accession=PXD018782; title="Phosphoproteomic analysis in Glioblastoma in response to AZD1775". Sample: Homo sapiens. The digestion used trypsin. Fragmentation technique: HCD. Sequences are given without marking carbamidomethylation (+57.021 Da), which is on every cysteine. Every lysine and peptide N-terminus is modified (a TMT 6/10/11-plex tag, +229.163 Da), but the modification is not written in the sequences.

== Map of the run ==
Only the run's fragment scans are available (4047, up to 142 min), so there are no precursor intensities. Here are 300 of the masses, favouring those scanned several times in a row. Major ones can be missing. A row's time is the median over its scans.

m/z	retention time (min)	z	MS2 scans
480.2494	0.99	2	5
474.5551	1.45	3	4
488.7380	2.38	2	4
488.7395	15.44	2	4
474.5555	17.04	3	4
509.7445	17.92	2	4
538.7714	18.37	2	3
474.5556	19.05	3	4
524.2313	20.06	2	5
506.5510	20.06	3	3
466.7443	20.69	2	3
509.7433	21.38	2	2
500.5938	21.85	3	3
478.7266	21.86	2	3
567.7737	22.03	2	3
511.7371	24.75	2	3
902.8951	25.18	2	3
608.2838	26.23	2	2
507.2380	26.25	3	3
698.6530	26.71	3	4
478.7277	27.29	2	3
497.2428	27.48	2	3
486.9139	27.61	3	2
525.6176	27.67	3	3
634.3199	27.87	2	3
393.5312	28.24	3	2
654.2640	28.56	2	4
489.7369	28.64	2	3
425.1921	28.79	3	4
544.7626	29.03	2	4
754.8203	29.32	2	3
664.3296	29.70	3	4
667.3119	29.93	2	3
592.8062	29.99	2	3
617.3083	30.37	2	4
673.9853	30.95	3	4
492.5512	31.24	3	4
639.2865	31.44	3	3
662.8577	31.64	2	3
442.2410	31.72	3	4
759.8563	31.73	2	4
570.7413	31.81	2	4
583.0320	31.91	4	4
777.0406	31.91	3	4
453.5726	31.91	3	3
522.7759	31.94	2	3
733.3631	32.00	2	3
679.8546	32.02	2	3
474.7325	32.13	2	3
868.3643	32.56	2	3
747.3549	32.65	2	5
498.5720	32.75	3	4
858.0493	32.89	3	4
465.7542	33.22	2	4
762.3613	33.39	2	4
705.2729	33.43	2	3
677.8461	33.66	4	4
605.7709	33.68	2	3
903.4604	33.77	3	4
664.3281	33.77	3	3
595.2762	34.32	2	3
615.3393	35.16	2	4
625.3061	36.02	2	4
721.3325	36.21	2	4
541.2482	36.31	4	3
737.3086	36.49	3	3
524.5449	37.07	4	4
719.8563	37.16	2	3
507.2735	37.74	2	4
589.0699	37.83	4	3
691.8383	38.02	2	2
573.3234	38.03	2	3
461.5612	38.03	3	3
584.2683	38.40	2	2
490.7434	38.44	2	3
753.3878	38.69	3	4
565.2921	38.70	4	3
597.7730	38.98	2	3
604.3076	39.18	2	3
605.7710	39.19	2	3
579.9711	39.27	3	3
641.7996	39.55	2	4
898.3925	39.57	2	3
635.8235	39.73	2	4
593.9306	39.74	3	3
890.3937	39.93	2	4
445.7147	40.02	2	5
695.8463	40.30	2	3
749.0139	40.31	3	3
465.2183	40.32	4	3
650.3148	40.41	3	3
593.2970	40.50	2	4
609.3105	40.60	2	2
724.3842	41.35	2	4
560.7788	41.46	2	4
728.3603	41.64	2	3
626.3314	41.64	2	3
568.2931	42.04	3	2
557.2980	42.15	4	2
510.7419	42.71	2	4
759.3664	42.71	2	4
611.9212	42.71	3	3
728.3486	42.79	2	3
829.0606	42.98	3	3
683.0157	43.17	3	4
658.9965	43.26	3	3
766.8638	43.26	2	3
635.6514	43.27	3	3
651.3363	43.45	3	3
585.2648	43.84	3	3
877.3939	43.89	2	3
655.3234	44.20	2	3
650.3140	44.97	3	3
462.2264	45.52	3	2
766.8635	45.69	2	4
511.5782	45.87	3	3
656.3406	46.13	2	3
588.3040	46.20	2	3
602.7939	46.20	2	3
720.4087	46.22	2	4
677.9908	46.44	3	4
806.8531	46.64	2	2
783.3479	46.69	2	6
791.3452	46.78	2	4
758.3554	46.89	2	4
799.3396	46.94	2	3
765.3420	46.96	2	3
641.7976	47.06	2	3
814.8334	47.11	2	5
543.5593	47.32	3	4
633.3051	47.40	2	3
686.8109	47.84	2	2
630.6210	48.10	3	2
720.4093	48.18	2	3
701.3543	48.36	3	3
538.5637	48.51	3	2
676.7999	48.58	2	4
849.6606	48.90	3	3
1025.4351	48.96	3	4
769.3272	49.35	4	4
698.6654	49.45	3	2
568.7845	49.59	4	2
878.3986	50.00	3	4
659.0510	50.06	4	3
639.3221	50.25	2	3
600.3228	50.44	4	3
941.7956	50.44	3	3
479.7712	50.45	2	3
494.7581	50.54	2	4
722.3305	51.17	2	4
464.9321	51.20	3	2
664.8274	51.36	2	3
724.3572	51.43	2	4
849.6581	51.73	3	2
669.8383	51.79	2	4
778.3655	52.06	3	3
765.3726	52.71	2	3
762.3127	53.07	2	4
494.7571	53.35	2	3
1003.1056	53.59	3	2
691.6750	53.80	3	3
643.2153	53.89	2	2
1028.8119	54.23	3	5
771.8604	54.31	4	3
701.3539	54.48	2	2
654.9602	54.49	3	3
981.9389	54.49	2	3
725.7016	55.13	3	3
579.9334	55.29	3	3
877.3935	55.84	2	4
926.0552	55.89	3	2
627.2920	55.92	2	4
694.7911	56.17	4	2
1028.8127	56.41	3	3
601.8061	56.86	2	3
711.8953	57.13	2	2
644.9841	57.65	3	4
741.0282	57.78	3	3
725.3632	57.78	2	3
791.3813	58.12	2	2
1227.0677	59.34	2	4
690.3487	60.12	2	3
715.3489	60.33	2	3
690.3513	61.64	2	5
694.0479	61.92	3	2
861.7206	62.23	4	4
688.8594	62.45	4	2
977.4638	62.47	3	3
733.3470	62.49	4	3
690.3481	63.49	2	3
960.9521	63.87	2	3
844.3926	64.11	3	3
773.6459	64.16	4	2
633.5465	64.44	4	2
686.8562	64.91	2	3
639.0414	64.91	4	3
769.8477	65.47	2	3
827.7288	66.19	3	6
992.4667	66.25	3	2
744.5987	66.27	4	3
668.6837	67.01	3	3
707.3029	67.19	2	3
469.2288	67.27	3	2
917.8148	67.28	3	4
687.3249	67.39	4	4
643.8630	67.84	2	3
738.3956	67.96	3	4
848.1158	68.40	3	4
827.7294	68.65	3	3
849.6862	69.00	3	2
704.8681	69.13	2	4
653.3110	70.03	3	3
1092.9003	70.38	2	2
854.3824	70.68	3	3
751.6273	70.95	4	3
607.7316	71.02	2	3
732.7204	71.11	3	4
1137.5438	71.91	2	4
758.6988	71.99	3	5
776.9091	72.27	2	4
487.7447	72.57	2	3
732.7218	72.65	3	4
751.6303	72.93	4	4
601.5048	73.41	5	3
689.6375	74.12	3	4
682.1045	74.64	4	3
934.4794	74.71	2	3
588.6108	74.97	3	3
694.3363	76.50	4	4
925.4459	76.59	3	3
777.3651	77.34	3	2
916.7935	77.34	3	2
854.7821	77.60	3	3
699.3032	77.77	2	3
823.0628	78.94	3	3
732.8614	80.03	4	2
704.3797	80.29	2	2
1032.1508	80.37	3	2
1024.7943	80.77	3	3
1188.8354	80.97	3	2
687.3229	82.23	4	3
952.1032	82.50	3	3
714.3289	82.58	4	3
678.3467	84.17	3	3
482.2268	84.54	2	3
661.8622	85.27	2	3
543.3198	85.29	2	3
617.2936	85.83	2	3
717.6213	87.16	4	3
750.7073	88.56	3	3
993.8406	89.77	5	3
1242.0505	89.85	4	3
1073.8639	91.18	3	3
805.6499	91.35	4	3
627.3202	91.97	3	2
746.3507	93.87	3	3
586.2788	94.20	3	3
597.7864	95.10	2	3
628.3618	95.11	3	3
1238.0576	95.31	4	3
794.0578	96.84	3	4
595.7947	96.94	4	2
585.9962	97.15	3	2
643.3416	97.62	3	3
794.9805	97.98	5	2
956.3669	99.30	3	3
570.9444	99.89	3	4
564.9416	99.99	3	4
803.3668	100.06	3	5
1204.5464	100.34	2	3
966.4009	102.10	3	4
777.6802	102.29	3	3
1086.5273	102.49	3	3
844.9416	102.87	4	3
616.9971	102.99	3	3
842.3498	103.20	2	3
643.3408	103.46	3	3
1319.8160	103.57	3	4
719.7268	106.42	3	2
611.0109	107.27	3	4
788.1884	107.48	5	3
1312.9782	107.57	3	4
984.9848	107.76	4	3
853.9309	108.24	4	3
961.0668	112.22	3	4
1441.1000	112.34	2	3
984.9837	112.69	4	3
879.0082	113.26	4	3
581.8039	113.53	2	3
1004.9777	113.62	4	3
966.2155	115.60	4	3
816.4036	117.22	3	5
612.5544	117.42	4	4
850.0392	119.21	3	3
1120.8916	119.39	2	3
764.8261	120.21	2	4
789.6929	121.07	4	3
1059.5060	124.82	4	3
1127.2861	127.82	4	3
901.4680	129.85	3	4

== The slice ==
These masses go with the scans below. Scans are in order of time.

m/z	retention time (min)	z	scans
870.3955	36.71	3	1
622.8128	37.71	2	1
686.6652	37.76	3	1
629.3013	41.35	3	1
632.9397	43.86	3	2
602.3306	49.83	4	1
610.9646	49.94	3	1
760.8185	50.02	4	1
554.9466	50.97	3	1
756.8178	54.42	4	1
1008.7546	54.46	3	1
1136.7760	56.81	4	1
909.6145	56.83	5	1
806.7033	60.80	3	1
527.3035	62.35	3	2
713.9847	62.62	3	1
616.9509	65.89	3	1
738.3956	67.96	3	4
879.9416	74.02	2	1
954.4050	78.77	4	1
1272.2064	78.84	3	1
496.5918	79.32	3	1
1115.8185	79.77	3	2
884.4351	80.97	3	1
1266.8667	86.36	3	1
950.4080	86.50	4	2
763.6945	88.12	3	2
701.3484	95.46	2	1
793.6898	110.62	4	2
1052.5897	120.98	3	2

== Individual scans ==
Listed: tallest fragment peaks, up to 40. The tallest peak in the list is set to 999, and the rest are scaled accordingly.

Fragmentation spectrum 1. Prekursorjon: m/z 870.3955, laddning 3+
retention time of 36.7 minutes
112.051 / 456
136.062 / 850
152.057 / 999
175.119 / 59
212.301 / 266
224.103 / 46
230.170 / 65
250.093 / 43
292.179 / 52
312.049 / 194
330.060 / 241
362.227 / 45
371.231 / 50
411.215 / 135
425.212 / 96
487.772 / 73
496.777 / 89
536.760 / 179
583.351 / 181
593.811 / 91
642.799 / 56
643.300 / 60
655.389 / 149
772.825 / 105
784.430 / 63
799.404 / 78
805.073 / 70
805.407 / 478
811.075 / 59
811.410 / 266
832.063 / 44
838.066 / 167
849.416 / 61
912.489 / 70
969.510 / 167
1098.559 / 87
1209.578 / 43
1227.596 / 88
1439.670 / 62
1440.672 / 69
Peptide: QRS(ph)PAPGS(ph)PDEEGGAEAPAAGIR - 90%
Ions assigned:
175.12: y1
230.17: intact tag
292.18: b3-H3PO4²⁺
425.21: b5²⁺
536.76: b8-H3PO4²⁺
583.35: b3-H3PO4
642.80: b10-H3PO4²⁺
643.30: b10-H3PO4²⁺ iso1
655.39: y7
784.43: y8
849.42: b5
912.49: y10
969.51: y11
1098.56: y12
1209.58: y13-H2O
1227.60: y13
1439.67: y15
1440.67: y15 iso1

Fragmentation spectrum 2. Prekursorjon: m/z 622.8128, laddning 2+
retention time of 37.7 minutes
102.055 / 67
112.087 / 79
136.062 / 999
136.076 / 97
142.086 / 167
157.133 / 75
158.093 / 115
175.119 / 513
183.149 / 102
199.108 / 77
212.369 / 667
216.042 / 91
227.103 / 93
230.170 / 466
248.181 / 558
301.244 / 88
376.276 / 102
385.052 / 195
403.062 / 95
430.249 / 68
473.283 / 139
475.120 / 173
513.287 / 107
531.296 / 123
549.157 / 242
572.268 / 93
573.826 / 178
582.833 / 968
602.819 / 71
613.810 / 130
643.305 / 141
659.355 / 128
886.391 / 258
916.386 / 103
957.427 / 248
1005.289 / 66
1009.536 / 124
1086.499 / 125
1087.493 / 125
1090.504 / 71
Peptide: VY(ph)AENAIR - 99%
Ions assigned:
102.06: immonium E
112.09: immonium R-NH3
136.08: immonium Y
158.09: y1-NH3
175.12: y1
216.04: immonium Y(ph)
230.17: intact tag
301.24: a1
473.28: y4
572.27: b2
573.83: prec-H3PO4²⁺
613.81: prec-H2O²⁺
643.31: b3
886.39: b5
916.39: y7
957.43: b6

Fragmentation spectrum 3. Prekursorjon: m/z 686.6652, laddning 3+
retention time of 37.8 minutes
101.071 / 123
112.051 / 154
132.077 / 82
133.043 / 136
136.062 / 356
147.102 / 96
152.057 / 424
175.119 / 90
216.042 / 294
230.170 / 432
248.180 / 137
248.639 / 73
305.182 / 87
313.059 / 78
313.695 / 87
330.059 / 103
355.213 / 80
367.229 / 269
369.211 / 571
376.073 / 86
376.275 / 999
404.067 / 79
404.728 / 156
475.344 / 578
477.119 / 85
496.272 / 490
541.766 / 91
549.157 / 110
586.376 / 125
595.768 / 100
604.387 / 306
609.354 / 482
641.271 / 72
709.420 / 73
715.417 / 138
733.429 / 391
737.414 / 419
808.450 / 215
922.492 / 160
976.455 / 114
Peptide: HELQANCY(ph)EEVK - 99%
Ions assigned:
101.07: immonium Q
133.04: immonium C(cam)
216.04: immonium Y(ph)
230.17: intact tag
248.64: b2²⁺
305.18: b3²⁺
367.23: b1
369.21: b4²⁺
376.07: int. CY(ph)-CO
376.28: y1
404.07: int. CY(ph)
404.73: b5²⁺
475.34: y2
496.27: b2
541.77: b7²⁺
586.38: y3-H2O
604.39: y3
609.35: b3
709.42: a4
715.42: y4-H2O
733.43: y4
737.41: b4
808.45: b5
922.49: b6
976.46: y5

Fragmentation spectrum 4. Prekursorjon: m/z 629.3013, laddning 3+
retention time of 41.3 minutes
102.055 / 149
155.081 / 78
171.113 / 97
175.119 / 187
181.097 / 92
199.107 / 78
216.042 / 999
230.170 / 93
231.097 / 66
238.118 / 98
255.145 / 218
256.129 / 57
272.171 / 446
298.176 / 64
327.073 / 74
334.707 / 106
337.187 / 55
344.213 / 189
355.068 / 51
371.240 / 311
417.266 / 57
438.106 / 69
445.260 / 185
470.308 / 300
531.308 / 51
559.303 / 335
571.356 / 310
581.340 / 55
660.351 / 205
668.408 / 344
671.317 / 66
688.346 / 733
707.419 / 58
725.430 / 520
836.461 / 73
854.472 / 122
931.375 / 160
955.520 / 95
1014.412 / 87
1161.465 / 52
Peptide: NTNEY(ph)TEGPTVVPR - 99%
Ions assigned:
102.06: immonium E
155.08: int. GP
171.11: int. PT-CO
175.12: y1
181.10: int. PT-H2O
199.11: int. PT
216.04: immonium Y(ph)
230.17: intact tag
231.10: int. TE
238.12: int. GPT-H2O
255.15: y2-NH3
256.13: int. GPT
272.17: y2
298.18: int. PTV
334.71: y6²⁺
344.21: b1
371.24: y3
417.27: a2
445.26: b2
470.31: y4
531.31: a3
559.30: b3
571.36: y5
660.35: a4
668.41: y6
671.32: b4-NH3
688.35: b4
707.42: y7-H2O
725.43: y7
836.46: y8-H2O
854.47: y8
931.38: b5
955.52: y9
1014.41: b6-H2O
1161.47: b7

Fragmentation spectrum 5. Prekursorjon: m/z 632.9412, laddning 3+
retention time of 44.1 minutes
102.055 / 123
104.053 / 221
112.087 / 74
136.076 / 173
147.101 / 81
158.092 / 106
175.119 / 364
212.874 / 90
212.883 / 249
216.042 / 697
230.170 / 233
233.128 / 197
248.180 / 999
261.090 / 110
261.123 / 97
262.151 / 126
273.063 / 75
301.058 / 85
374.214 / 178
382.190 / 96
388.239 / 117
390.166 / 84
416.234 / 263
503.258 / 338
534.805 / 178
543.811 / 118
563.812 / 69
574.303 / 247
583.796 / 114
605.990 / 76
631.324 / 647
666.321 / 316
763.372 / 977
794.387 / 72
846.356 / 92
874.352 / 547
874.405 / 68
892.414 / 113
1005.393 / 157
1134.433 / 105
Peptide: GESAGY(ph)MEPYEAQR - 99%
Ions assigned:
102.06: immonium E
104.05: immonium M
112.09: immonium R-NH3
136.08: immonium Y
158.09: y1-NH3
175.12: y1
216.04: immonium Y(ph)
230.17: intact tag
233.13: int. PY-CO
261.09: int. ME
261.12: int. PY
273.06: int. GY(ph)-CO
301.06: int. GY(ph)
374.21: y3
382.19: y6²⁺
388.24: a2
390.17: int. EPY
416.23: b2
574.30: b4
631.32: b5
666.32: y5
763.37: y6
846.36: a6
874.35: b6
874.41: y7-H2O
892.41: y7
1005.39: b7
1134.43: b8

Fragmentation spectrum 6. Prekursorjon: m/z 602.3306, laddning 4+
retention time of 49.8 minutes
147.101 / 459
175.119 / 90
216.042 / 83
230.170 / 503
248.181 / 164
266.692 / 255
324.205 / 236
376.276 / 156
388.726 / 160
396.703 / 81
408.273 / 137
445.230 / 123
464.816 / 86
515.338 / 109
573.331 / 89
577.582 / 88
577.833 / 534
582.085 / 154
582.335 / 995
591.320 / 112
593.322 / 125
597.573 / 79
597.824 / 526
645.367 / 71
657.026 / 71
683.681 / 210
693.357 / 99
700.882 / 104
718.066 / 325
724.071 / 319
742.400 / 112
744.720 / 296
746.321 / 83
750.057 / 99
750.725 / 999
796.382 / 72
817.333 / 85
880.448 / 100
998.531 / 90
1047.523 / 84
Peptide: VKELTY(ph)QTEEDRK - 99%
Ions assigned:
216.04: immonium Y(ph)
230.17: intact tag
266.69: y2²⁺
324.21: y3²⁺
376.28: y1
388.73: y4²⁺
408.27: b3²⁺
464.82: b4²⁺
515.34: b5²⁺
577.83: prec-H3PO4⁴⁺
597.82: prec-H2O⁴⁺
693.36: y12³⁺
700.88: b7²⁺
742.40: b8-H2O²⁺
796.38: y10²⁺
880.45: b10²⁺

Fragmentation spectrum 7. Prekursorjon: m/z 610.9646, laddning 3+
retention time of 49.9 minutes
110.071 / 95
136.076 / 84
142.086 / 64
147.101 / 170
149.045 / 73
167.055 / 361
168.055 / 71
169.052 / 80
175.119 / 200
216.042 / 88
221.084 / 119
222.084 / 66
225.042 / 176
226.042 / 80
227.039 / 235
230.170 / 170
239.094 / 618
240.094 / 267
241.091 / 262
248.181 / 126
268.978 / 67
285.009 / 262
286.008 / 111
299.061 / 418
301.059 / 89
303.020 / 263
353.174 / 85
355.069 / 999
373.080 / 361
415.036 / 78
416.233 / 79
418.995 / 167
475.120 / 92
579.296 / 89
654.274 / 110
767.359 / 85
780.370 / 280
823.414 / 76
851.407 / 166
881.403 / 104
Peptide: DAYSGGAVNLY(ph)HVR - 99%
Ions assigned:
110.07: immonium H
136.08: immonium Y
175.12: y1
216.04: immonium Y(ph)
230.17: intact tag
416.23: b2
579.30: b3
654.27: y4
767.36: y5
780.37: b6
823.41: a7
851.41: b7
881.40: y6

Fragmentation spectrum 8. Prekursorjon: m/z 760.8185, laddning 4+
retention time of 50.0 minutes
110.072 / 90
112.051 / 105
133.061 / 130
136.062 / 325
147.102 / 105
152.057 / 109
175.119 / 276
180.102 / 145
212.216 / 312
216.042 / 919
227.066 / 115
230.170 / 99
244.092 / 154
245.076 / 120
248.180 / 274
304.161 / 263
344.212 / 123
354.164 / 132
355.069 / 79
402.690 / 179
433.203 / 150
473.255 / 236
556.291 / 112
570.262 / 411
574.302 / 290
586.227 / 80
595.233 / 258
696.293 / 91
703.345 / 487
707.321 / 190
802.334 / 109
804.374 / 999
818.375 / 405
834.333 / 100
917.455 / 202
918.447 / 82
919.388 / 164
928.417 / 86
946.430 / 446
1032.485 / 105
Peptide: NETEDQY(ph)ALM(ox)EDEDDLPHHEER - 99%
Ions assigned:
110.07: immonium H
175.12: y1
216.04: immonium Y(ph)
227.07: int. ED-H2O
230.17: intact tag
244.09: int. DQ
245.08: int. ED
304.16: y2
344.21: b1
354.16: y5²⁺
402.69: y6²⁺
433.20: y3
473.26: b2
556.29: b3-H2O
570.26: y4
574.30: b3
696.29: y11²⁺
703.35: b4
707.32: y5
802.33: y13-CH4SO²⁺
804.37: y6
818.38: b5
834.33: y13²⁺
917.46: y7
928.42: b6-H2O
946.43: b6
1032.49: y8

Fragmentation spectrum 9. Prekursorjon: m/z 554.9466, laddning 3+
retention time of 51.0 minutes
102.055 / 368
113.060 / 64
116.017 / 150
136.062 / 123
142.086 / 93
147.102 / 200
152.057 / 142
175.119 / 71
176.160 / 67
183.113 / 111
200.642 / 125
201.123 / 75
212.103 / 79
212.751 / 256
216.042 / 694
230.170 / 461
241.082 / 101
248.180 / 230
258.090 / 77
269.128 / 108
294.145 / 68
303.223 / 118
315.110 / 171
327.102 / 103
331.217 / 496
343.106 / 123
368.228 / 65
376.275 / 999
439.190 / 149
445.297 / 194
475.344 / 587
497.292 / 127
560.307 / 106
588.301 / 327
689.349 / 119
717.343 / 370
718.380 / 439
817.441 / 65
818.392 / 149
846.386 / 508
Peptide: TPCEEVY(ph)VK - 99%
Ions assigned:
102.06: immonium E
216.04: immonium Y(ph)
230.17: intact tag
258.09: int. PC
303.22: a1
315.11: int. VY(ph)-CO
331.22: b1
343.11: int. VY(ph)
376.28: y1
475.34: y2
560.31: a3
588.30: b3
689.35: a4
717.34: b4
718.38: y3
817.44: y4
818.39: a5
846.39: b5

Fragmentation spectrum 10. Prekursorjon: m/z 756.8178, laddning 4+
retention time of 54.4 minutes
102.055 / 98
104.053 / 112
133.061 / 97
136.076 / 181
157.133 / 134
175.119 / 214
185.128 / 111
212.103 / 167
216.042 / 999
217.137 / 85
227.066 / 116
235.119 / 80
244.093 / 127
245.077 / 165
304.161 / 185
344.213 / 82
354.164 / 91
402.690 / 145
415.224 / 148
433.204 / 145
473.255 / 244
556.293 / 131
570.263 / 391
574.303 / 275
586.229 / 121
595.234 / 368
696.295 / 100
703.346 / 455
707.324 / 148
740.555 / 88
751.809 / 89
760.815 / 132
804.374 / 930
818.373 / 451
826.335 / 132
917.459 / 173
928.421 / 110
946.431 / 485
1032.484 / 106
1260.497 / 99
Compared with scan 8, this peptide measures about 16.00 Da lighter. The peaks in common include scan 8's y4, y5, y5²⁺, y6, y6²⁺, y7, y8 and y11²⁺. Shifted by that mass, divided by the ion's charge: that scan's y13²⁺ to 826.34.
Peptide: NETEDQY(ph)ALMEDEDDLPHHEER - 99%
Ions assigned:
102.06: immonium E
104.05: immonium M
136.08: immonium Y
157.13: int. AL-CO
175.12: y1
185.13: int. AL
216.04: immonium Y(ph)
227.07: int. ED-H2O
235.12: int. PH
244.09: int. DQ
245.08: int. ED
304.16: y2
344.21: b1
354.16: y5²⁺
402.69: y6²⁺
433.20: y3
473.26: b2
556.29: b3-H2O
570.26: y4
574.30: b3
696.30: y11²⁺
703.35: b4
707.32: y5
751.81: y12-H2O²⁺
760.82: y12²⁺
804.37: y6
818.37: b5
826.34: y13²⁺
917.46: y7
928.42: b6-H2O
946.43: b6
1032.48: y8
1260.50: b8

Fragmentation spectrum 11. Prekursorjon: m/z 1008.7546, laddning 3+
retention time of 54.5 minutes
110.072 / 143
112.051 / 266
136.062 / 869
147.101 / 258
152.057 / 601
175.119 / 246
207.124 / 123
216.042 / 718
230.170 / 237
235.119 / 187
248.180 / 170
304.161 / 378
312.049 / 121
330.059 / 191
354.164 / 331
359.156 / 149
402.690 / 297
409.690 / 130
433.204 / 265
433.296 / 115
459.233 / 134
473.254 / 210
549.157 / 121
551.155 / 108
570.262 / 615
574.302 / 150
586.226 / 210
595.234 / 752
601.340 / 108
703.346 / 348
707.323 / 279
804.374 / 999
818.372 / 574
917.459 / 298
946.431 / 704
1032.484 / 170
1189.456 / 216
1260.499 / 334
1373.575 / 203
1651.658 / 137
Same neutral mass as scan 10, in a different charge state and at about the same time. The peaks in common include that scan's y3, y4, y5, y5²⁺, y6, y6²⁺, y7 and y8.
Peptide: NETEDQY(ph)ALMEDEDDLPHHEER - 99%
Ions assigned:
110.07: immonium H
175.12: y1
207.12: int. PH-CO
216.04: immonium Y(ph)
230.17: intact tag
235.12: int. PH
304.16: y2
354.16: y5²⁺
402.69: y6²⁺
433.20: y3
459.23: y7²⁺
473.25: b2
570.26: y4
574.30: b3
703.35: b4
707.32: y5
804.37: y6
818.37: b5
917.46: y7
946.43: b6
1032.48: y8
1189.46: b7
1260.50: b8
1373.58: b9
1651.66: y13

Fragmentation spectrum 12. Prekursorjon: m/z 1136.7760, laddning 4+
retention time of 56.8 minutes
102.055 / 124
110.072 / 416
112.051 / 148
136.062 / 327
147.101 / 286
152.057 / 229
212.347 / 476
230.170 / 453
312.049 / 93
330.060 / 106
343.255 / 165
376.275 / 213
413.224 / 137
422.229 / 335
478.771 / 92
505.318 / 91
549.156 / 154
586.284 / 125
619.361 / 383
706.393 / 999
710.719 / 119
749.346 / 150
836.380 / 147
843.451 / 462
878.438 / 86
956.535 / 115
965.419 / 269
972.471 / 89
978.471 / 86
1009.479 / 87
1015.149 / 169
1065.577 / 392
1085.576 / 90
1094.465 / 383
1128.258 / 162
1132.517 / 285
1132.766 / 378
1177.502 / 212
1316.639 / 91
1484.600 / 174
Peptide: IY(ph)YSEETSSDQGNEDEEEPKEVSSSTELHSNEK - 95%
Ions assigned:
102.06: immonium E
110.07: immonium H
230.17: intact tag
343.26: b1
376.28: y1
413.22: y5-H2O²⁺
422.23: y5²⁺
478.77: y6²⁺
505.32: y2
586.28: b2
619.36: y3
706.39: y4
710.72: y15³⁺
749.35: b3
836.38: b4
843.45: y5
956.54: y6
965.42: b5
1065.58: y15²⁺
1085.58: y7
1094.47: b6
1132.52: prec-NH3⁴⁺
1132.77: prec-NH3⁴⁺ iso1
1177.50: b7-H2O
1484.60: b10

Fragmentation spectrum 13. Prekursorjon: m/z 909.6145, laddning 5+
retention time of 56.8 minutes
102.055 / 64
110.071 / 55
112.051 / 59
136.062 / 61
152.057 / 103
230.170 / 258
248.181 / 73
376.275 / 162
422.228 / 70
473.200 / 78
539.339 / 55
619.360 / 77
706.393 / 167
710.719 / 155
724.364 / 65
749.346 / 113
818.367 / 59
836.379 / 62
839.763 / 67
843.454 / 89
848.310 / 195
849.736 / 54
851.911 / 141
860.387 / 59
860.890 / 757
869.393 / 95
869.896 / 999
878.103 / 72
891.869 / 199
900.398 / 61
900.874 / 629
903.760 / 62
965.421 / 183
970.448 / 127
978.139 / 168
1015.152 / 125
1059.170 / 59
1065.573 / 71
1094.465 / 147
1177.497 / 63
The same neutral mass as scan 12, in a different charge state and at about the same time. Recurring here: scan 12's b6, y1, y3, y4, y5, y5²⁺, y15²⁺ and y15³⁺.
Peptide: IY(ph)YSEETSSDQGNEDEEEPKEVSSSTELHSNEK - 80% / IYY(ph)SEETSSDQGNEDEEEPKEVSSSTELHSNEK - 10%
The fragments leave the site open.
Ions assigned for the leading candidate:
102.06: immonium E
110.07: immonium H
230.17: intact tag
376.28: y1
422.23: y5²⁺
619.36: y3
706.39: y4
710.72: y15³⁺
724.36: y11²⁺
749.35: b3
818.37: b4-H2O
836.38: b4
839.76: y18³⁺
843.45: y5
878.10: y19³⁺
965.42: b5
978.14: y22³⁺
1059.17: y24³⁺
1065.57: y15²⁺
1094.47: b6
1177.50: b7-H2O

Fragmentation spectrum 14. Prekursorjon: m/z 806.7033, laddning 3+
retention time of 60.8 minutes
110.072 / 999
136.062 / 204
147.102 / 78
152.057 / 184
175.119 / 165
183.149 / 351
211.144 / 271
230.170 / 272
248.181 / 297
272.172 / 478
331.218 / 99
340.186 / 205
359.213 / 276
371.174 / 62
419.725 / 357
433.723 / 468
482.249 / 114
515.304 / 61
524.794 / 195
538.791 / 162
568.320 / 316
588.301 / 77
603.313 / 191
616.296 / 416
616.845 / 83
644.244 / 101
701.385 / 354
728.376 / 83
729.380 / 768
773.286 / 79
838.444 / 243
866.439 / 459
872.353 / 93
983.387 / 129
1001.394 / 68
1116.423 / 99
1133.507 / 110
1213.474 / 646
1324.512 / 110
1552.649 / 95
Peptide: EPCLHPLEPDEVEY(ph)EPR - 99%
Ions assigned:
110.07: immonium H
175.12: y1
183.15: int. PL-CO
211.14: int. PL
230.17: intact tag
272.17: y2
331.22: a1
340.19: int. PLE
359.21: b1
371.17: int. PCL
433.72: b5²⁺
482.25: b6²⁺
538.79: b7²⁺
588.30: a3
603.31: b8²⁺
616.30: b3
644.24: y4
701.39: a4
729.38: b4
773.29: y5
838.44: a5
866.44: b5
872.35: y6
983.39: y7-H2O
1001.39: y7
1116.42: y8
1213.47: y9
1324.51: y10-H2O
1552.65: y12

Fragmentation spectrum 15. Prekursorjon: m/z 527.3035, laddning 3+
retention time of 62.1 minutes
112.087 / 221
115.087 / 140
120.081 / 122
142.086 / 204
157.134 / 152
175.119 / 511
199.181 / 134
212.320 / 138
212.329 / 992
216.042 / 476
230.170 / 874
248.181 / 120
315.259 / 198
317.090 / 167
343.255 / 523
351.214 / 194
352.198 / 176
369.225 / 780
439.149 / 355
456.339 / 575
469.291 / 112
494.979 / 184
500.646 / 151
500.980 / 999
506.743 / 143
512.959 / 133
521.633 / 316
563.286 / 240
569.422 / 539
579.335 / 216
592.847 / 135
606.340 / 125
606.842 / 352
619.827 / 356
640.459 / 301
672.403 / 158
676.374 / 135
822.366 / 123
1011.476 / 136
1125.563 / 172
Peptide: LLLATY(ph)ARPPR - 99%
Ions assigned:
112.09: immonium R-NH3
175.12: y1
216.04: immonium Y(ph)
230.17: intact tag
315.26: a1
343.26: b1
351.21: y3-H2O
352.20: y3-NH3
369.23: y3
456.34: b2
569.42: b3
579.34: y5-NH3
606.34: b8²⁺
640.46: b4
822.37: y6-NH3
1011.48: y8

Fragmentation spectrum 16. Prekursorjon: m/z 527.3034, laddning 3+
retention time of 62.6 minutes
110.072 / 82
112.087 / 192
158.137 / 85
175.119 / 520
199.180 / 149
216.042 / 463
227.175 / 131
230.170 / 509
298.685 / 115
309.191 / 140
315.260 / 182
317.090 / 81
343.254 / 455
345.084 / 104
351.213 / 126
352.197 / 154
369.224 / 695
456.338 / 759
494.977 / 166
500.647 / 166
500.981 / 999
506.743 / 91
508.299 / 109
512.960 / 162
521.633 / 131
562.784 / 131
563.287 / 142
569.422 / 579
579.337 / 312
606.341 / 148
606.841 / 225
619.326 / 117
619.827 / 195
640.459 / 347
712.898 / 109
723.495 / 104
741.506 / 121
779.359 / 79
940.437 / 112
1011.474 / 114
Same precursor as scan 15 and at about the same time. The peaks in common include scan 15's b1, b2, b3, b4, b8²⁺, y1, y3 and y8.
Peptide: LLLATY(ph)ARPPR - 99%
Ions assigned:
112.09: immonium R-NH3
175.12: y1
199.18: int. LL-CO
216.04: immonium Y(ph)
227.18: int. LL
230.17: intact tag
298.69: y5²⁺
315.26: a1
317.09: int. TY(ph)-CO
343.25: b1
345.08: int. TY(ph)
351.21: y3-H2O
352.20: y3-NH3
369.22: y3
456.34: b2
508.30: y4-NH3
562.78: y9²⁺
563.29: y9²⁺ iso1
569.42: b3
579.34: y5-NH3
606.34: b8²⁺
619.33: y10²⁺
640.46: b4
723.50: b5-H2O
741.51: b5
940.44: y7
1011.47: y8

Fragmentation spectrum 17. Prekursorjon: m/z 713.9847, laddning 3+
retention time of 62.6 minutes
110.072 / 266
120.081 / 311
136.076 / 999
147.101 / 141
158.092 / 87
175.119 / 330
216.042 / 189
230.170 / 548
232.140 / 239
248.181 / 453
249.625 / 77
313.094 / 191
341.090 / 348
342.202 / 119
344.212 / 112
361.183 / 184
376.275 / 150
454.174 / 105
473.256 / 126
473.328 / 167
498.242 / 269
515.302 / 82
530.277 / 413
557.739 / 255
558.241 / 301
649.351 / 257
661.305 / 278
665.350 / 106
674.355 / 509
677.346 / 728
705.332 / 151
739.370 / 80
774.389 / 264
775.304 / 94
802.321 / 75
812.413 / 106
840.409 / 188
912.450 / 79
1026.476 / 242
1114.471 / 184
Peptide: NEGFYADPY(ph)LYHEGR - 99%
Ions assigned:
110.07: immonium H
120.08: immonium F
136.08: immonium Y
158.09: y1-NH3
175.12: y1
216.04: immonium Y(ph)
230.17: intact tag
232.14: y2
249.63: y4²⁺
313.09: int. PY(ph)-CO
341.09: int. PY(ph)
344.21: b1
361.18: y3
454.17: int. PY(ph)L
473.26: b2
498.24: y4
530.28: b3
557.74: y8²⁺
558.24: y8²⁺ iso1
649.35: a4
661.31: y5
677.35: b4
774.39: y6
812.41: a5
840.41: b5
1026.48: b7
1114.47: y8

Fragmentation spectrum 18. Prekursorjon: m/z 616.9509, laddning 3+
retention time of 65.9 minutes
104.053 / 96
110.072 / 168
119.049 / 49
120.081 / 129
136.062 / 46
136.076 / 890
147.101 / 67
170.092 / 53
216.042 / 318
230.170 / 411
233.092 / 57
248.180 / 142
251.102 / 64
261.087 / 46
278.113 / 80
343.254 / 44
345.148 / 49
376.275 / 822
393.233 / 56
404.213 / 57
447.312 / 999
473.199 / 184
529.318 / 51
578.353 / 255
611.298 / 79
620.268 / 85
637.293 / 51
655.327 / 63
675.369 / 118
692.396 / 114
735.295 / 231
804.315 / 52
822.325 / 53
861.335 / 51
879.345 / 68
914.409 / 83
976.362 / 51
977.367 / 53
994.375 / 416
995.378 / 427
Peptide: Y(ph)FDSGDYNMAK - 99%
Ions assigned:
104.05: immonium M
120.08: immonium F
136.08: immonium Y
216.04: immonium Y(ph)
230.17: intact tag
278.11: int. YN
376.28: y1
447.31: y2
473.20: b1
578.35: y3
620.27: b2
675.37: y4-NH3
692.40: y4
735.30: b3
804.32: b4-H2O
822.33: b4
861.34: b5-H2O
879.35: b5
976.36: b6-H2O
977.37: b6-H2O iso1
994.38: b6
995.38: b6 iso1

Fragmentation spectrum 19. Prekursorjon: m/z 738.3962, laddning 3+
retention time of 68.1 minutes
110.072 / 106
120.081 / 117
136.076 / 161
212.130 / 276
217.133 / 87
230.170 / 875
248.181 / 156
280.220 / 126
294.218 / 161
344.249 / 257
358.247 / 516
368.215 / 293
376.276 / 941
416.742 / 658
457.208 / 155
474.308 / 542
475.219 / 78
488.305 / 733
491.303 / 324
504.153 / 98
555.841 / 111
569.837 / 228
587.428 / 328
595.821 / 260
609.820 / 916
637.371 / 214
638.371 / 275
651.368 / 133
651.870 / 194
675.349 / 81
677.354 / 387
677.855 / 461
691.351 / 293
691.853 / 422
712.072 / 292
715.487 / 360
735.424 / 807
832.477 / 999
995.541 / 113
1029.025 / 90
Peptide: KQPYY(ph)YPPFDK - 95%
Ions assigned:
120.08: immonium F
136.08: immonium Y
230.17: intact tag
294.22: b1²⁺
358.25: b2²⁺
368.22: y4²⁺
376.28: y1
416.74: y5²⁺
457.21: int. PPFD
488.31: b4²⁺
491.30: y2
504.15: int. PYY(ph)
587.43: b1
609.82: b5²⁺
638.37: y3
691.35: b6²⁺
691.85: b6²⁺ iso1
715.49: b2
735.42: y4
832.48: y5
995.54: y6

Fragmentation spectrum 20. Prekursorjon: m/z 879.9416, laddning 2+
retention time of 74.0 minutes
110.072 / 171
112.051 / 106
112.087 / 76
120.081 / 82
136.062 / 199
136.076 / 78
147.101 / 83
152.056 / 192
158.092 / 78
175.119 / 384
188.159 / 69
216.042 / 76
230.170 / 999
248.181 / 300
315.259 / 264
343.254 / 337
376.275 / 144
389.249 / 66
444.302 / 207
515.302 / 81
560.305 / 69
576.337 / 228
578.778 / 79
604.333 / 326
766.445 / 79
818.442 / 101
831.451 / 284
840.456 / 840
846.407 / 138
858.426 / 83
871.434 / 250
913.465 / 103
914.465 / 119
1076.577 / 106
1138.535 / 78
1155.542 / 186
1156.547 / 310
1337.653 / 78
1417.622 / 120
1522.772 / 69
Peptide: LTCPPDY(ph)TLTLR - 99%
Ions assigned:
112.09: immonium R-NH3
136.08: immonium Y
158.09: y1-NH3
175.12: y1
216.04: immonium Y(ph)
230.17: intact tag
315.26: a1
343.25: b1
389.25: y3
444.30: b2
576.34: a3
604.33: b3
846.41: y6
913.47: b6
914.47: b6 iso1
1155.54: y9

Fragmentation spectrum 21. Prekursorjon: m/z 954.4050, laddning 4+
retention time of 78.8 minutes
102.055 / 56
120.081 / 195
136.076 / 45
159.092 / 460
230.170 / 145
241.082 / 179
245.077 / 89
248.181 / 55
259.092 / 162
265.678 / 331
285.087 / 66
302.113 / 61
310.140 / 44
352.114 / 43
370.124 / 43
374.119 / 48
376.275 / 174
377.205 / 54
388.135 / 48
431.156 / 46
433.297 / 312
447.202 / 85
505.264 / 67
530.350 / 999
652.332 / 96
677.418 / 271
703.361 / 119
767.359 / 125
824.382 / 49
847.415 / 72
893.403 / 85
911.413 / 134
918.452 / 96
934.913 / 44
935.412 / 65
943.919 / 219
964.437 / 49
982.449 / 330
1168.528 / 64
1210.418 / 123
Peptide: M(ox)AGFDGSAWDEEEEEPPDHQY(ph)YNDFPGK - 45% / M(ox)AGFDGSAWDEEEEEPPDHQYY(ph)NDFPGK - 45%
The fragments leave the site open.
Ions assigned for the leading candidate:
102.06: immonium E
120.08: immonium F
136.08: immonium Y
159.09: immonium W
230.17: intact tag
241.08: int. EE-H2O
245.08: int. DE
259.09: int. EE
265.68: y3²⁺
302.11: int. WD
310.14: int. PPD
370.12: int. EEE-H2O
374.12: int. DEE
376.28: y1
377.21: b1
388.14: int. EEE
431.16: int. WDE
433.30: y2
447.20: int. PPDH
505.26: b3
530.35: y3
652.33: b4
677.42: y4
703.36: b5-CH4SO
767.36: b5
824.38: b6
847.42: b7-CH4SO
893.40: b7-H2O
911.41: b7
918.45: b8-CH4SO
934.91: y13-H2O²⁺
935.41: y13-NH3²⁺
943.92: y13²⁺
964.44: b8-H2O
982.45: b8
1168.53: b9

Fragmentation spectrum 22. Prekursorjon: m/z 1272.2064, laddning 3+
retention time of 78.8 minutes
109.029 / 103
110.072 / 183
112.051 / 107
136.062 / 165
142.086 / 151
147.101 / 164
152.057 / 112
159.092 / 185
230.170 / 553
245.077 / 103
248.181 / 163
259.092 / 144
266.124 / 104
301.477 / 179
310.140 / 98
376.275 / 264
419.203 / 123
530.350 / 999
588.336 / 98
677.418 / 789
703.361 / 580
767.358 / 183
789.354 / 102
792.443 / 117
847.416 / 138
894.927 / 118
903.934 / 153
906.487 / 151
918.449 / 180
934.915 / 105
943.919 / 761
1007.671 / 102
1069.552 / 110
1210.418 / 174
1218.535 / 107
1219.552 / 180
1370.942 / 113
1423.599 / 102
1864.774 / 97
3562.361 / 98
Peptide: M(ox)AGFDGSAWDEEEEEPPDHQY(ph)YNDFPGK - 85%
Ions assigned:
110.07: immonium H
159.09: immonium W
230.17: intact tag
245.08: int. DE
259.09: int. EE
266.12: int. HQ
310.14: int. PPD
376.28: y1
530.35: y3
588.34: b4-CH4SO
677.42: y4
703.36: b5-CH4SO
767.36: b5
789.35: y10²⁺
792.44: y5
847.42: b7-CH4SO
906.49: y6
918.45: b8-CH4SO
934.92: y13-H2O²⁺
943.92: y13²⁺
1069.55: y7
1219.55: b10-CH4SO
1864.77: b15-CH4SO

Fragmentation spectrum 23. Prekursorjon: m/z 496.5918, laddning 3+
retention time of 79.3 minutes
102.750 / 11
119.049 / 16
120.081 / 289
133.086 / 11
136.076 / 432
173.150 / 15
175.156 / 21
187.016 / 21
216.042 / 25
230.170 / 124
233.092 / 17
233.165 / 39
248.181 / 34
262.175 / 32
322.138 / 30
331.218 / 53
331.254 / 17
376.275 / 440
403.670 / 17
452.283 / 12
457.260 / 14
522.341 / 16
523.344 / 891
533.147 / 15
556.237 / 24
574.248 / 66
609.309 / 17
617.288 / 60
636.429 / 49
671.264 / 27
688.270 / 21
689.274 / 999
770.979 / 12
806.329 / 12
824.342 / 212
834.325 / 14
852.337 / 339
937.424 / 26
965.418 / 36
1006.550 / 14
Peptide: TY(ph)DYLFK - 99%
Ions assigned:
120.08: immonium F
136.08: immonium Y
216.04: immonium Y(ph)
230.17: intact tag
262.18: y2²⁺
331.22: b1
376.28: y1
523.34: y2
556.24: b2-H2O
574.25: b2
636.43: y3
671.26: b3-H2O
689.27: b3
824.34: a4
834.33: b4-H2O
852.34: b4
937.42: a5
965.42: b5

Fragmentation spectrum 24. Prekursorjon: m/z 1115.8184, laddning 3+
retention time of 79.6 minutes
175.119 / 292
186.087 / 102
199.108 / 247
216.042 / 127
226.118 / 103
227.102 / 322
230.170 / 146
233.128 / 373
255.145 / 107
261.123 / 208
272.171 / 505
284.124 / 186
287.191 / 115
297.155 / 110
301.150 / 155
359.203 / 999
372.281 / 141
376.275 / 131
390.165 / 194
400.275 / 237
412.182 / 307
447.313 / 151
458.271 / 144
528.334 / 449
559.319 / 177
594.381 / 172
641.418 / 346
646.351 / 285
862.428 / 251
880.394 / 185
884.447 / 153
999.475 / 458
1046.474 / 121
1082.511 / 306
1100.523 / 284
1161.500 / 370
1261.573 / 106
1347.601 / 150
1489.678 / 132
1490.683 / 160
Peptide: GIQLY(ph)DTPYEPEGQSVDS(ph)DSESTVSPR - 95%
Ions assigned:
175.12: y1
186.09: int. GQ
199.11: int. TP
216.04: immonium Y(ph)
227.10: int. EP
230.17: intact tag
233.13: int. PY-CO
255.15: y2-NH3
261.12: int. PY
272.17: y2
284.12: int. PEG
287.19: b1
359.20: y3
372.28: a2
390.17: int. PYE
400.28: b2
412.18: int. PEGQ
458.27: y4
528.33: b3
559.32: y5
641.42: b4
646.35: y6
862.43: y8
884.45: b5
999.48: b6
1046.47: y10-H3PO4
1082.51: b7-H2O
1100.52: b7
1161.50: y11-H3PO4
1347.60: y13-H3PO4
1489.68: b10
1490.68: b10 iso1

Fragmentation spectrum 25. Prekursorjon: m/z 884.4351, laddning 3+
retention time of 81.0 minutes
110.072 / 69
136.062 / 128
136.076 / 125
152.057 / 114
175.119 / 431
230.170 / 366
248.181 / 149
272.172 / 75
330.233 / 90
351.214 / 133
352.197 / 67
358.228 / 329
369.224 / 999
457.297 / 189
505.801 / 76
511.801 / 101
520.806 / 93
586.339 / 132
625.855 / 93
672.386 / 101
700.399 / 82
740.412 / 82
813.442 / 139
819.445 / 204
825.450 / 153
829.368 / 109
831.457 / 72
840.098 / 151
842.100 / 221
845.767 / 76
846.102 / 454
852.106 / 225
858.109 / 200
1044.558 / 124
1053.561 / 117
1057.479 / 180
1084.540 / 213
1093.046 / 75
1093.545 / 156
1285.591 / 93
Peptide: QVEY(ph)LDLDLDSGKST(ph)PPR - 70% / QVEY(ph)LDLDLDS(ph)GKSTPPR - 20% / QVEY(ph)LDLDLDSGKS(ph)TPPR - 10%
The fragments leave the site open.
Ions assigned for the leading candidate:
136.08: immonium Y
175.12: y1
230.17: intact tag
272.17: y2
330.23: a1
351.21: y3-H2O
352.20: y3-NH3
358.23: b1
369.22: y3
457.30: b2
520.81: y8-H3PO4²⁺
586.34: b3
829.37: b4
1057.48: b6
1093.05: b15-H3PO4²⁺
1093.55: b15-H3PO4²⁺ iso1
1285.59: b8

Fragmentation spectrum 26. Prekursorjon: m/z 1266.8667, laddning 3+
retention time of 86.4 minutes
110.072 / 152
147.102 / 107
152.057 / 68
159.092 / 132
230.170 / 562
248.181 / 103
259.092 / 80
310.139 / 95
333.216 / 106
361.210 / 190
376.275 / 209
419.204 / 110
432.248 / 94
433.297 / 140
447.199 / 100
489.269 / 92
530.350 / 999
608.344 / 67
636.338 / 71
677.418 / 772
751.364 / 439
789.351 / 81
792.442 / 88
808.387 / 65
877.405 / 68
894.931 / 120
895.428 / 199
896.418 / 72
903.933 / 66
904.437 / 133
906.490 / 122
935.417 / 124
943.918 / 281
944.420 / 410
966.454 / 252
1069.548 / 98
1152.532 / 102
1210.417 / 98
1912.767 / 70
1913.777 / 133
Relative to scan 22, the neutral mass is about 16.02 Da lighter. Shared peaks include scan 22's y1, y3, y4, y5, y6, y7, y10²⁺ and y13²⁺.
Peptide: MAGFDGSAWDEEEEEPPDHQY(ph)YNDFPGK - 95%
Ions assigned:
110.07: immonium H
159.09: immonium W
230.17: intact tag
259.09: int. EE
310.14: int. PPD
333.22: a1
361.21: b1
376.28: y1
432.25: b2
433.30: y2
447.20: int. PPDH
489.27: b3
530.35: y3
608.34: a4
636.34: b4
677.42: y4
751.36: b5
789.35: y10²⁺
792.44: y5
808.39: b6
877.41: b7-H2O
906.49: y6
943.92: y13²⁺
944.42: y13²⁺ iso1
966.45: b8
1069.55: y7
1152.53: b9
1912.77: b15
1913.78: b15 iso1

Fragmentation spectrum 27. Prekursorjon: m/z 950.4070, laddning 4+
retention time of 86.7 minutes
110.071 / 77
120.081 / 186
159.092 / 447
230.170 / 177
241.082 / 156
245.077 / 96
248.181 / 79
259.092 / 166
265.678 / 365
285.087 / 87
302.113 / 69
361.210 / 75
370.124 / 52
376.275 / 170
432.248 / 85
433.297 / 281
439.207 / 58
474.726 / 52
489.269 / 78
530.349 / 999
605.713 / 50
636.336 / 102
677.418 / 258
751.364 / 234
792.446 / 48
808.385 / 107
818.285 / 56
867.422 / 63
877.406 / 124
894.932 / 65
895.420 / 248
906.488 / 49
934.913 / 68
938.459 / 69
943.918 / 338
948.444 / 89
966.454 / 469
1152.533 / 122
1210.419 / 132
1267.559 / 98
The same neutral mass as scan 26, at another charge and at about the same time. Recurring here: scan 26's b9, y1, y2, y3, y4, y5, y6 and y13²⁺.
Peptide: MAGFDGSAWDEEEEEPPDHQY(ph)YNDFPGK - 60% / MAGFDGSAWDEEEEEPPDHQYY(ph)NDFPGK - 40%
The fragments leave the site open.
Ions assigned for the leading candidate:
110.07: immonium H
120.08: immonium F
159.09: immonium W
230.17: intact tag
241.08: int. EE-H2O
245.08: int. DE
259.09: int. EE
265.68: y3²⁺
302.11: int. WD
361.21: b1
376.28: y1
432.25: b2
433.30: y2
489.27: b3
530.35: y3
636.34: b4
677.42: y4
751.36: b5
792.45: y5
808.39: b6
818.29: int. PPDHQY(ph)
867.42: a7
877.41: b7-H2O
895.42: b7
906.49: y6
934.91: y13-H2O²⁺
938.46: a8
943.92: y13²⁺
948.44: b8-H2O
966.45: b8
1152.53: b9
1267.56: b10

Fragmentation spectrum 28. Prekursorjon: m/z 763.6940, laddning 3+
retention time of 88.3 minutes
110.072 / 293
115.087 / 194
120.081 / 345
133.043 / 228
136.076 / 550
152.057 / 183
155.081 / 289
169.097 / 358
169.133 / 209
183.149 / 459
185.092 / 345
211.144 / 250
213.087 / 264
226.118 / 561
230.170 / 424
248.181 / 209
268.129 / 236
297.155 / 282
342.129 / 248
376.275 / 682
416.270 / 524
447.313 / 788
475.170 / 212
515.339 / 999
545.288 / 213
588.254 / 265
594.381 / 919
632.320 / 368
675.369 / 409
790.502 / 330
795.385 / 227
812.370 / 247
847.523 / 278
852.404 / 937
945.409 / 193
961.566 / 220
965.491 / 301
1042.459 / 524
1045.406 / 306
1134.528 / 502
Peptide: SVVCQESDLPDELLY(ph)GR - 99%
Ions assigned:
133.04: immonium C(cam)
136.08: immonium Y
230.17: intact tag
342.13: int. PDE
416.27: b2
475.17: y3
515.34: b3
588.25: y4
675.37: b4
812.37: y6-H2O
945.41: y7
1042.46: y8
1134.53: b8

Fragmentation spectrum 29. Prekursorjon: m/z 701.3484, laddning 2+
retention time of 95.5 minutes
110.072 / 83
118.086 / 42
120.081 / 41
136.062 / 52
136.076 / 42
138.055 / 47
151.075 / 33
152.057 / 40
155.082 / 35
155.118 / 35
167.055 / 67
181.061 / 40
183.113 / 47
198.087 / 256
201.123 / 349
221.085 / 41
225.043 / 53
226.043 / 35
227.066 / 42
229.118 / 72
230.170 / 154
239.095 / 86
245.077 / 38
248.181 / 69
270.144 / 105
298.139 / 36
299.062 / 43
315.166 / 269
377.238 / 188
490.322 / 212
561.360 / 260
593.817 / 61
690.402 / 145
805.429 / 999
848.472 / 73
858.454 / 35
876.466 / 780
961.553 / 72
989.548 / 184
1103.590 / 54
Peptide: FLAEDALNT(ph)V - 99%
Ions assigned:
118.09: y1
120.08: immonium F
201.12: y2-H3PO4
227.07: int. ED-H2O
230.17: intact tag
245.08: int. ED
315.17: y3-H3PO4
377.24: b1
490.32: b2
561.36: b3
690.40: b4
805.43: b5
848.47: a6
858.45: b6-H2O
876.47: b6
961.55: a7
989.55: b7
1103.59: b8

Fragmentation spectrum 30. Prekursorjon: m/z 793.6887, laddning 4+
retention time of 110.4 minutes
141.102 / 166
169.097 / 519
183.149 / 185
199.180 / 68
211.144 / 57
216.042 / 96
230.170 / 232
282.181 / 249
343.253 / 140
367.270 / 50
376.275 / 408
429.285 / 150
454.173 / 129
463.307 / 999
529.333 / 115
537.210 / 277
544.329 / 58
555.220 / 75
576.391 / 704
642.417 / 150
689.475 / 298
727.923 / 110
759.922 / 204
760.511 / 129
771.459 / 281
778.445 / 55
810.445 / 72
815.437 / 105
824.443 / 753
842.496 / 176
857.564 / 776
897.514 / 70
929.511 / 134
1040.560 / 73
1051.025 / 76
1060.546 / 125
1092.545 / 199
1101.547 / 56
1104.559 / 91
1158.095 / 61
Peptide: LWLEAM(ox)DGKEPIY(ph)TLPAIISK - 99%
Ions assigned:
141.10: int. PA-CO
169.10: int. PA
183.15: int. PI-CO
211.14: int. PI
216.04: immonium Y(ph)
230.17: intact tag
282.18: int. LPA
343.25: b1
376.28: y1
429.29: y6²⁺
454.17: int. PIY(ph)
463.31: y2
529.33: b2
544.33: int. GKE
555.22: int. PIY(ph)T
576.39: y3
642.42: b3
689.48: y4
759.92: b9²⁺
760.51: y5
771.46: b4
815.44: b10-H2O²⁺
824.44: b10²⁺
842.50: b5
857.56: y6
929.51: b12²⁺
1040.56: b7-CH4SO
1051.03: b13²⁺
1092.55: b14-H2O²⁺
1101.55: b14²⁺
1104.56: b7
1158.10: b15²⁺

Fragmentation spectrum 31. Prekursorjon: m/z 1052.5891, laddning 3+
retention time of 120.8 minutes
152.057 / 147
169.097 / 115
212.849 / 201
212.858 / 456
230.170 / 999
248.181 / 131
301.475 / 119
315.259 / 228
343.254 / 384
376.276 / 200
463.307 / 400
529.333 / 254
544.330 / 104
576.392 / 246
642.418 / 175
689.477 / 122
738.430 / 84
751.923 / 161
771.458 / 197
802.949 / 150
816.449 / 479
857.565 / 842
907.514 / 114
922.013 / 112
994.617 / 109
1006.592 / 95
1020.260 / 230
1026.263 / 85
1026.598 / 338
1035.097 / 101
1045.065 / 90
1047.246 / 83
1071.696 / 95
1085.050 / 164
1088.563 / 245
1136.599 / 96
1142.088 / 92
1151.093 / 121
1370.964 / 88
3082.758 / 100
Relative to scan 30, this peptide measures about 15.98 Da lighter. Shared peaks include scan 30's b2, b3, b4, y1, y2, y3, y4 and y6. Moved by the same mass, divided by the ion's charge: scan 30's b7 to 1088.56, b9²⁺ to 751.92, b10²⁺ to 816.45.
Peptide: LWLEAMDGKEPIY(ph)TLPAIISK - 99%
Ions assigned:
169.10: int. PA
230.17: intact tag
315.26: a1
343.25: b1
376.28: y1
463.31: y2
529.33: b2
544.33: int. GKE
576.39: y3
642.42: b3
689.48: y4
751.92: b9²⁺
771.46: b4
816.45: b10²⁺
857.57: y6
1071.70: y8
1085.05: b14-NH3²⁺
1088.56: b7

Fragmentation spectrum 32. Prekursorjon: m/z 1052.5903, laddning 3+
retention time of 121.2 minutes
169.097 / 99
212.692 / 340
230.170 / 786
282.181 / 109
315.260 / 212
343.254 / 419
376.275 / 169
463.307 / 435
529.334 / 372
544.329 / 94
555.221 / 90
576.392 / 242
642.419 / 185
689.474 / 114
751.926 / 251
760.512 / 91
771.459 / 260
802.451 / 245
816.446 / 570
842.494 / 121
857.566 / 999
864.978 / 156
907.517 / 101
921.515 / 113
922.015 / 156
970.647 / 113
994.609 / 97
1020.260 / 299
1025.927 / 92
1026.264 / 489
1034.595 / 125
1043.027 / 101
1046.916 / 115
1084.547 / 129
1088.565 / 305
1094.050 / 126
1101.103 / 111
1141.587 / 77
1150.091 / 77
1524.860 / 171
Same precursor as scan 31 and at about the same time. The peaks in common include that scan's b7, b9²⁺, b10²⁺, y1, y2, y3, y4 and y6.
Peptide: LWLEAMDGKEPIY(ph)TLPAIISK - 99%
Ions assigned:
169.10: int. PA
230.17: intact tag
282.18: int. LPA
315.26: a1
343.25: b1
376.28: y1
463.31: y2
529.33: b2
544.33: int. GKE
555.22: int. PIY(ph)T
576.39: y3
642.42: b3
689.47: y4
751.93: b9²⁺
760.51: y5
771.46: b4
816.45: b10²⁺
842.49: b5
857.57: y6
864.98: b11²⁺
921.52: b12²⁺
922.02: b12²⁺ iso1
970.65: y7
1034.60: y14²⁺
1043.03: b13²⁺
1046.92: prec-NH3³⁺
1084.55: b14-H2O²⁺
1088.57: b7
1141.59: b15-NH3²⁺
1150.09: b15²⁺
1524.86: y11

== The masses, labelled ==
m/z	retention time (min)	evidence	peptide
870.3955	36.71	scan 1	QRS(ph)PAPGS(ph)PDEEGGAEAPAAGIR
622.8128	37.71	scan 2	VY(ph)AENAIR
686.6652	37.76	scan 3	HELQANCY(ph)EEVK
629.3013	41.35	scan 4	NTNEY(ph)TEGPTVVPR
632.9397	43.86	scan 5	GESAGY(ph)MEPYEAQR
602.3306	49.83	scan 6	VKELTY(ph)QTEEDRK
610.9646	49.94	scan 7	DAYSGGAVNLY(ph)HVR
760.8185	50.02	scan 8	NETEDQY(ph)ALM(ox)EDEDDLPHHEER
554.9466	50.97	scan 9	TPCEEVY(ph)VK
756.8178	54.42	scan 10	NETEDQY(ph)ALMEDEDDLPHHEER
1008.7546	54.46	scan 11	NETEDQY(ph)ALMEDEDDLPHHEER
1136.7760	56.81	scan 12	IY(ph)YSEETSSDQGNEDEEEPKEVSSSTELHSNEK
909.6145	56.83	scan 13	IY(ph)YSEETSSDQGNEDEEEPKEVSSSTELHSNEK (site uncertain)
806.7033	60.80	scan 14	EPCLHPLEPDEVEY(ph)EPR
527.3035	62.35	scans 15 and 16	LLLATY(ph)ARPPR
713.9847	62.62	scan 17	NEGFYADPY(ph)LYHEGR
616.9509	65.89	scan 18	Y(ph)FDSGDYNMAK
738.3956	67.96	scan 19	KQPYY(ph)YPPFDK
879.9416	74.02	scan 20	LTCPPDY(ph)TLTLR
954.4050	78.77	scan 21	M(ox)AGFDGSAWDEEEEEPPDHQY(ph)YNDFPGK (site uncertain)
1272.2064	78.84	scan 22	M(ox)AGFDGSAWDEEEEEPPDHQY(ph)YNDFPGK
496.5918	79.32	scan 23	TY(ph)DYLFK
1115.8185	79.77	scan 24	GIQLY(ph)DTPYEPEGQSVDS(ph)DSESTVSPR
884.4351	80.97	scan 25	QVEY(ph)LDLDLDSGKST(ph)PPR (site uncertain)
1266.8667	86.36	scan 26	MAGFDGSAWDEEEEEPPDHQY(ph)YNDFPGK
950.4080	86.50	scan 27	MAGFDGSAWDEEEEEPPDHQY(ph)YNDFPGK (site uncertain)
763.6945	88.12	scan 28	SVVCQESDLPDELLY(ph)GR
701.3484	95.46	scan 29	FLAEDALNT(ph)V
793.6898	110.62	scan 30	LWLEAM(ox)DGKEPIY(ph)TLPAIISK
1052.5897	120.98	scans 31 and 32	LWLEAMDGKEPIY(ph)TLPAIISK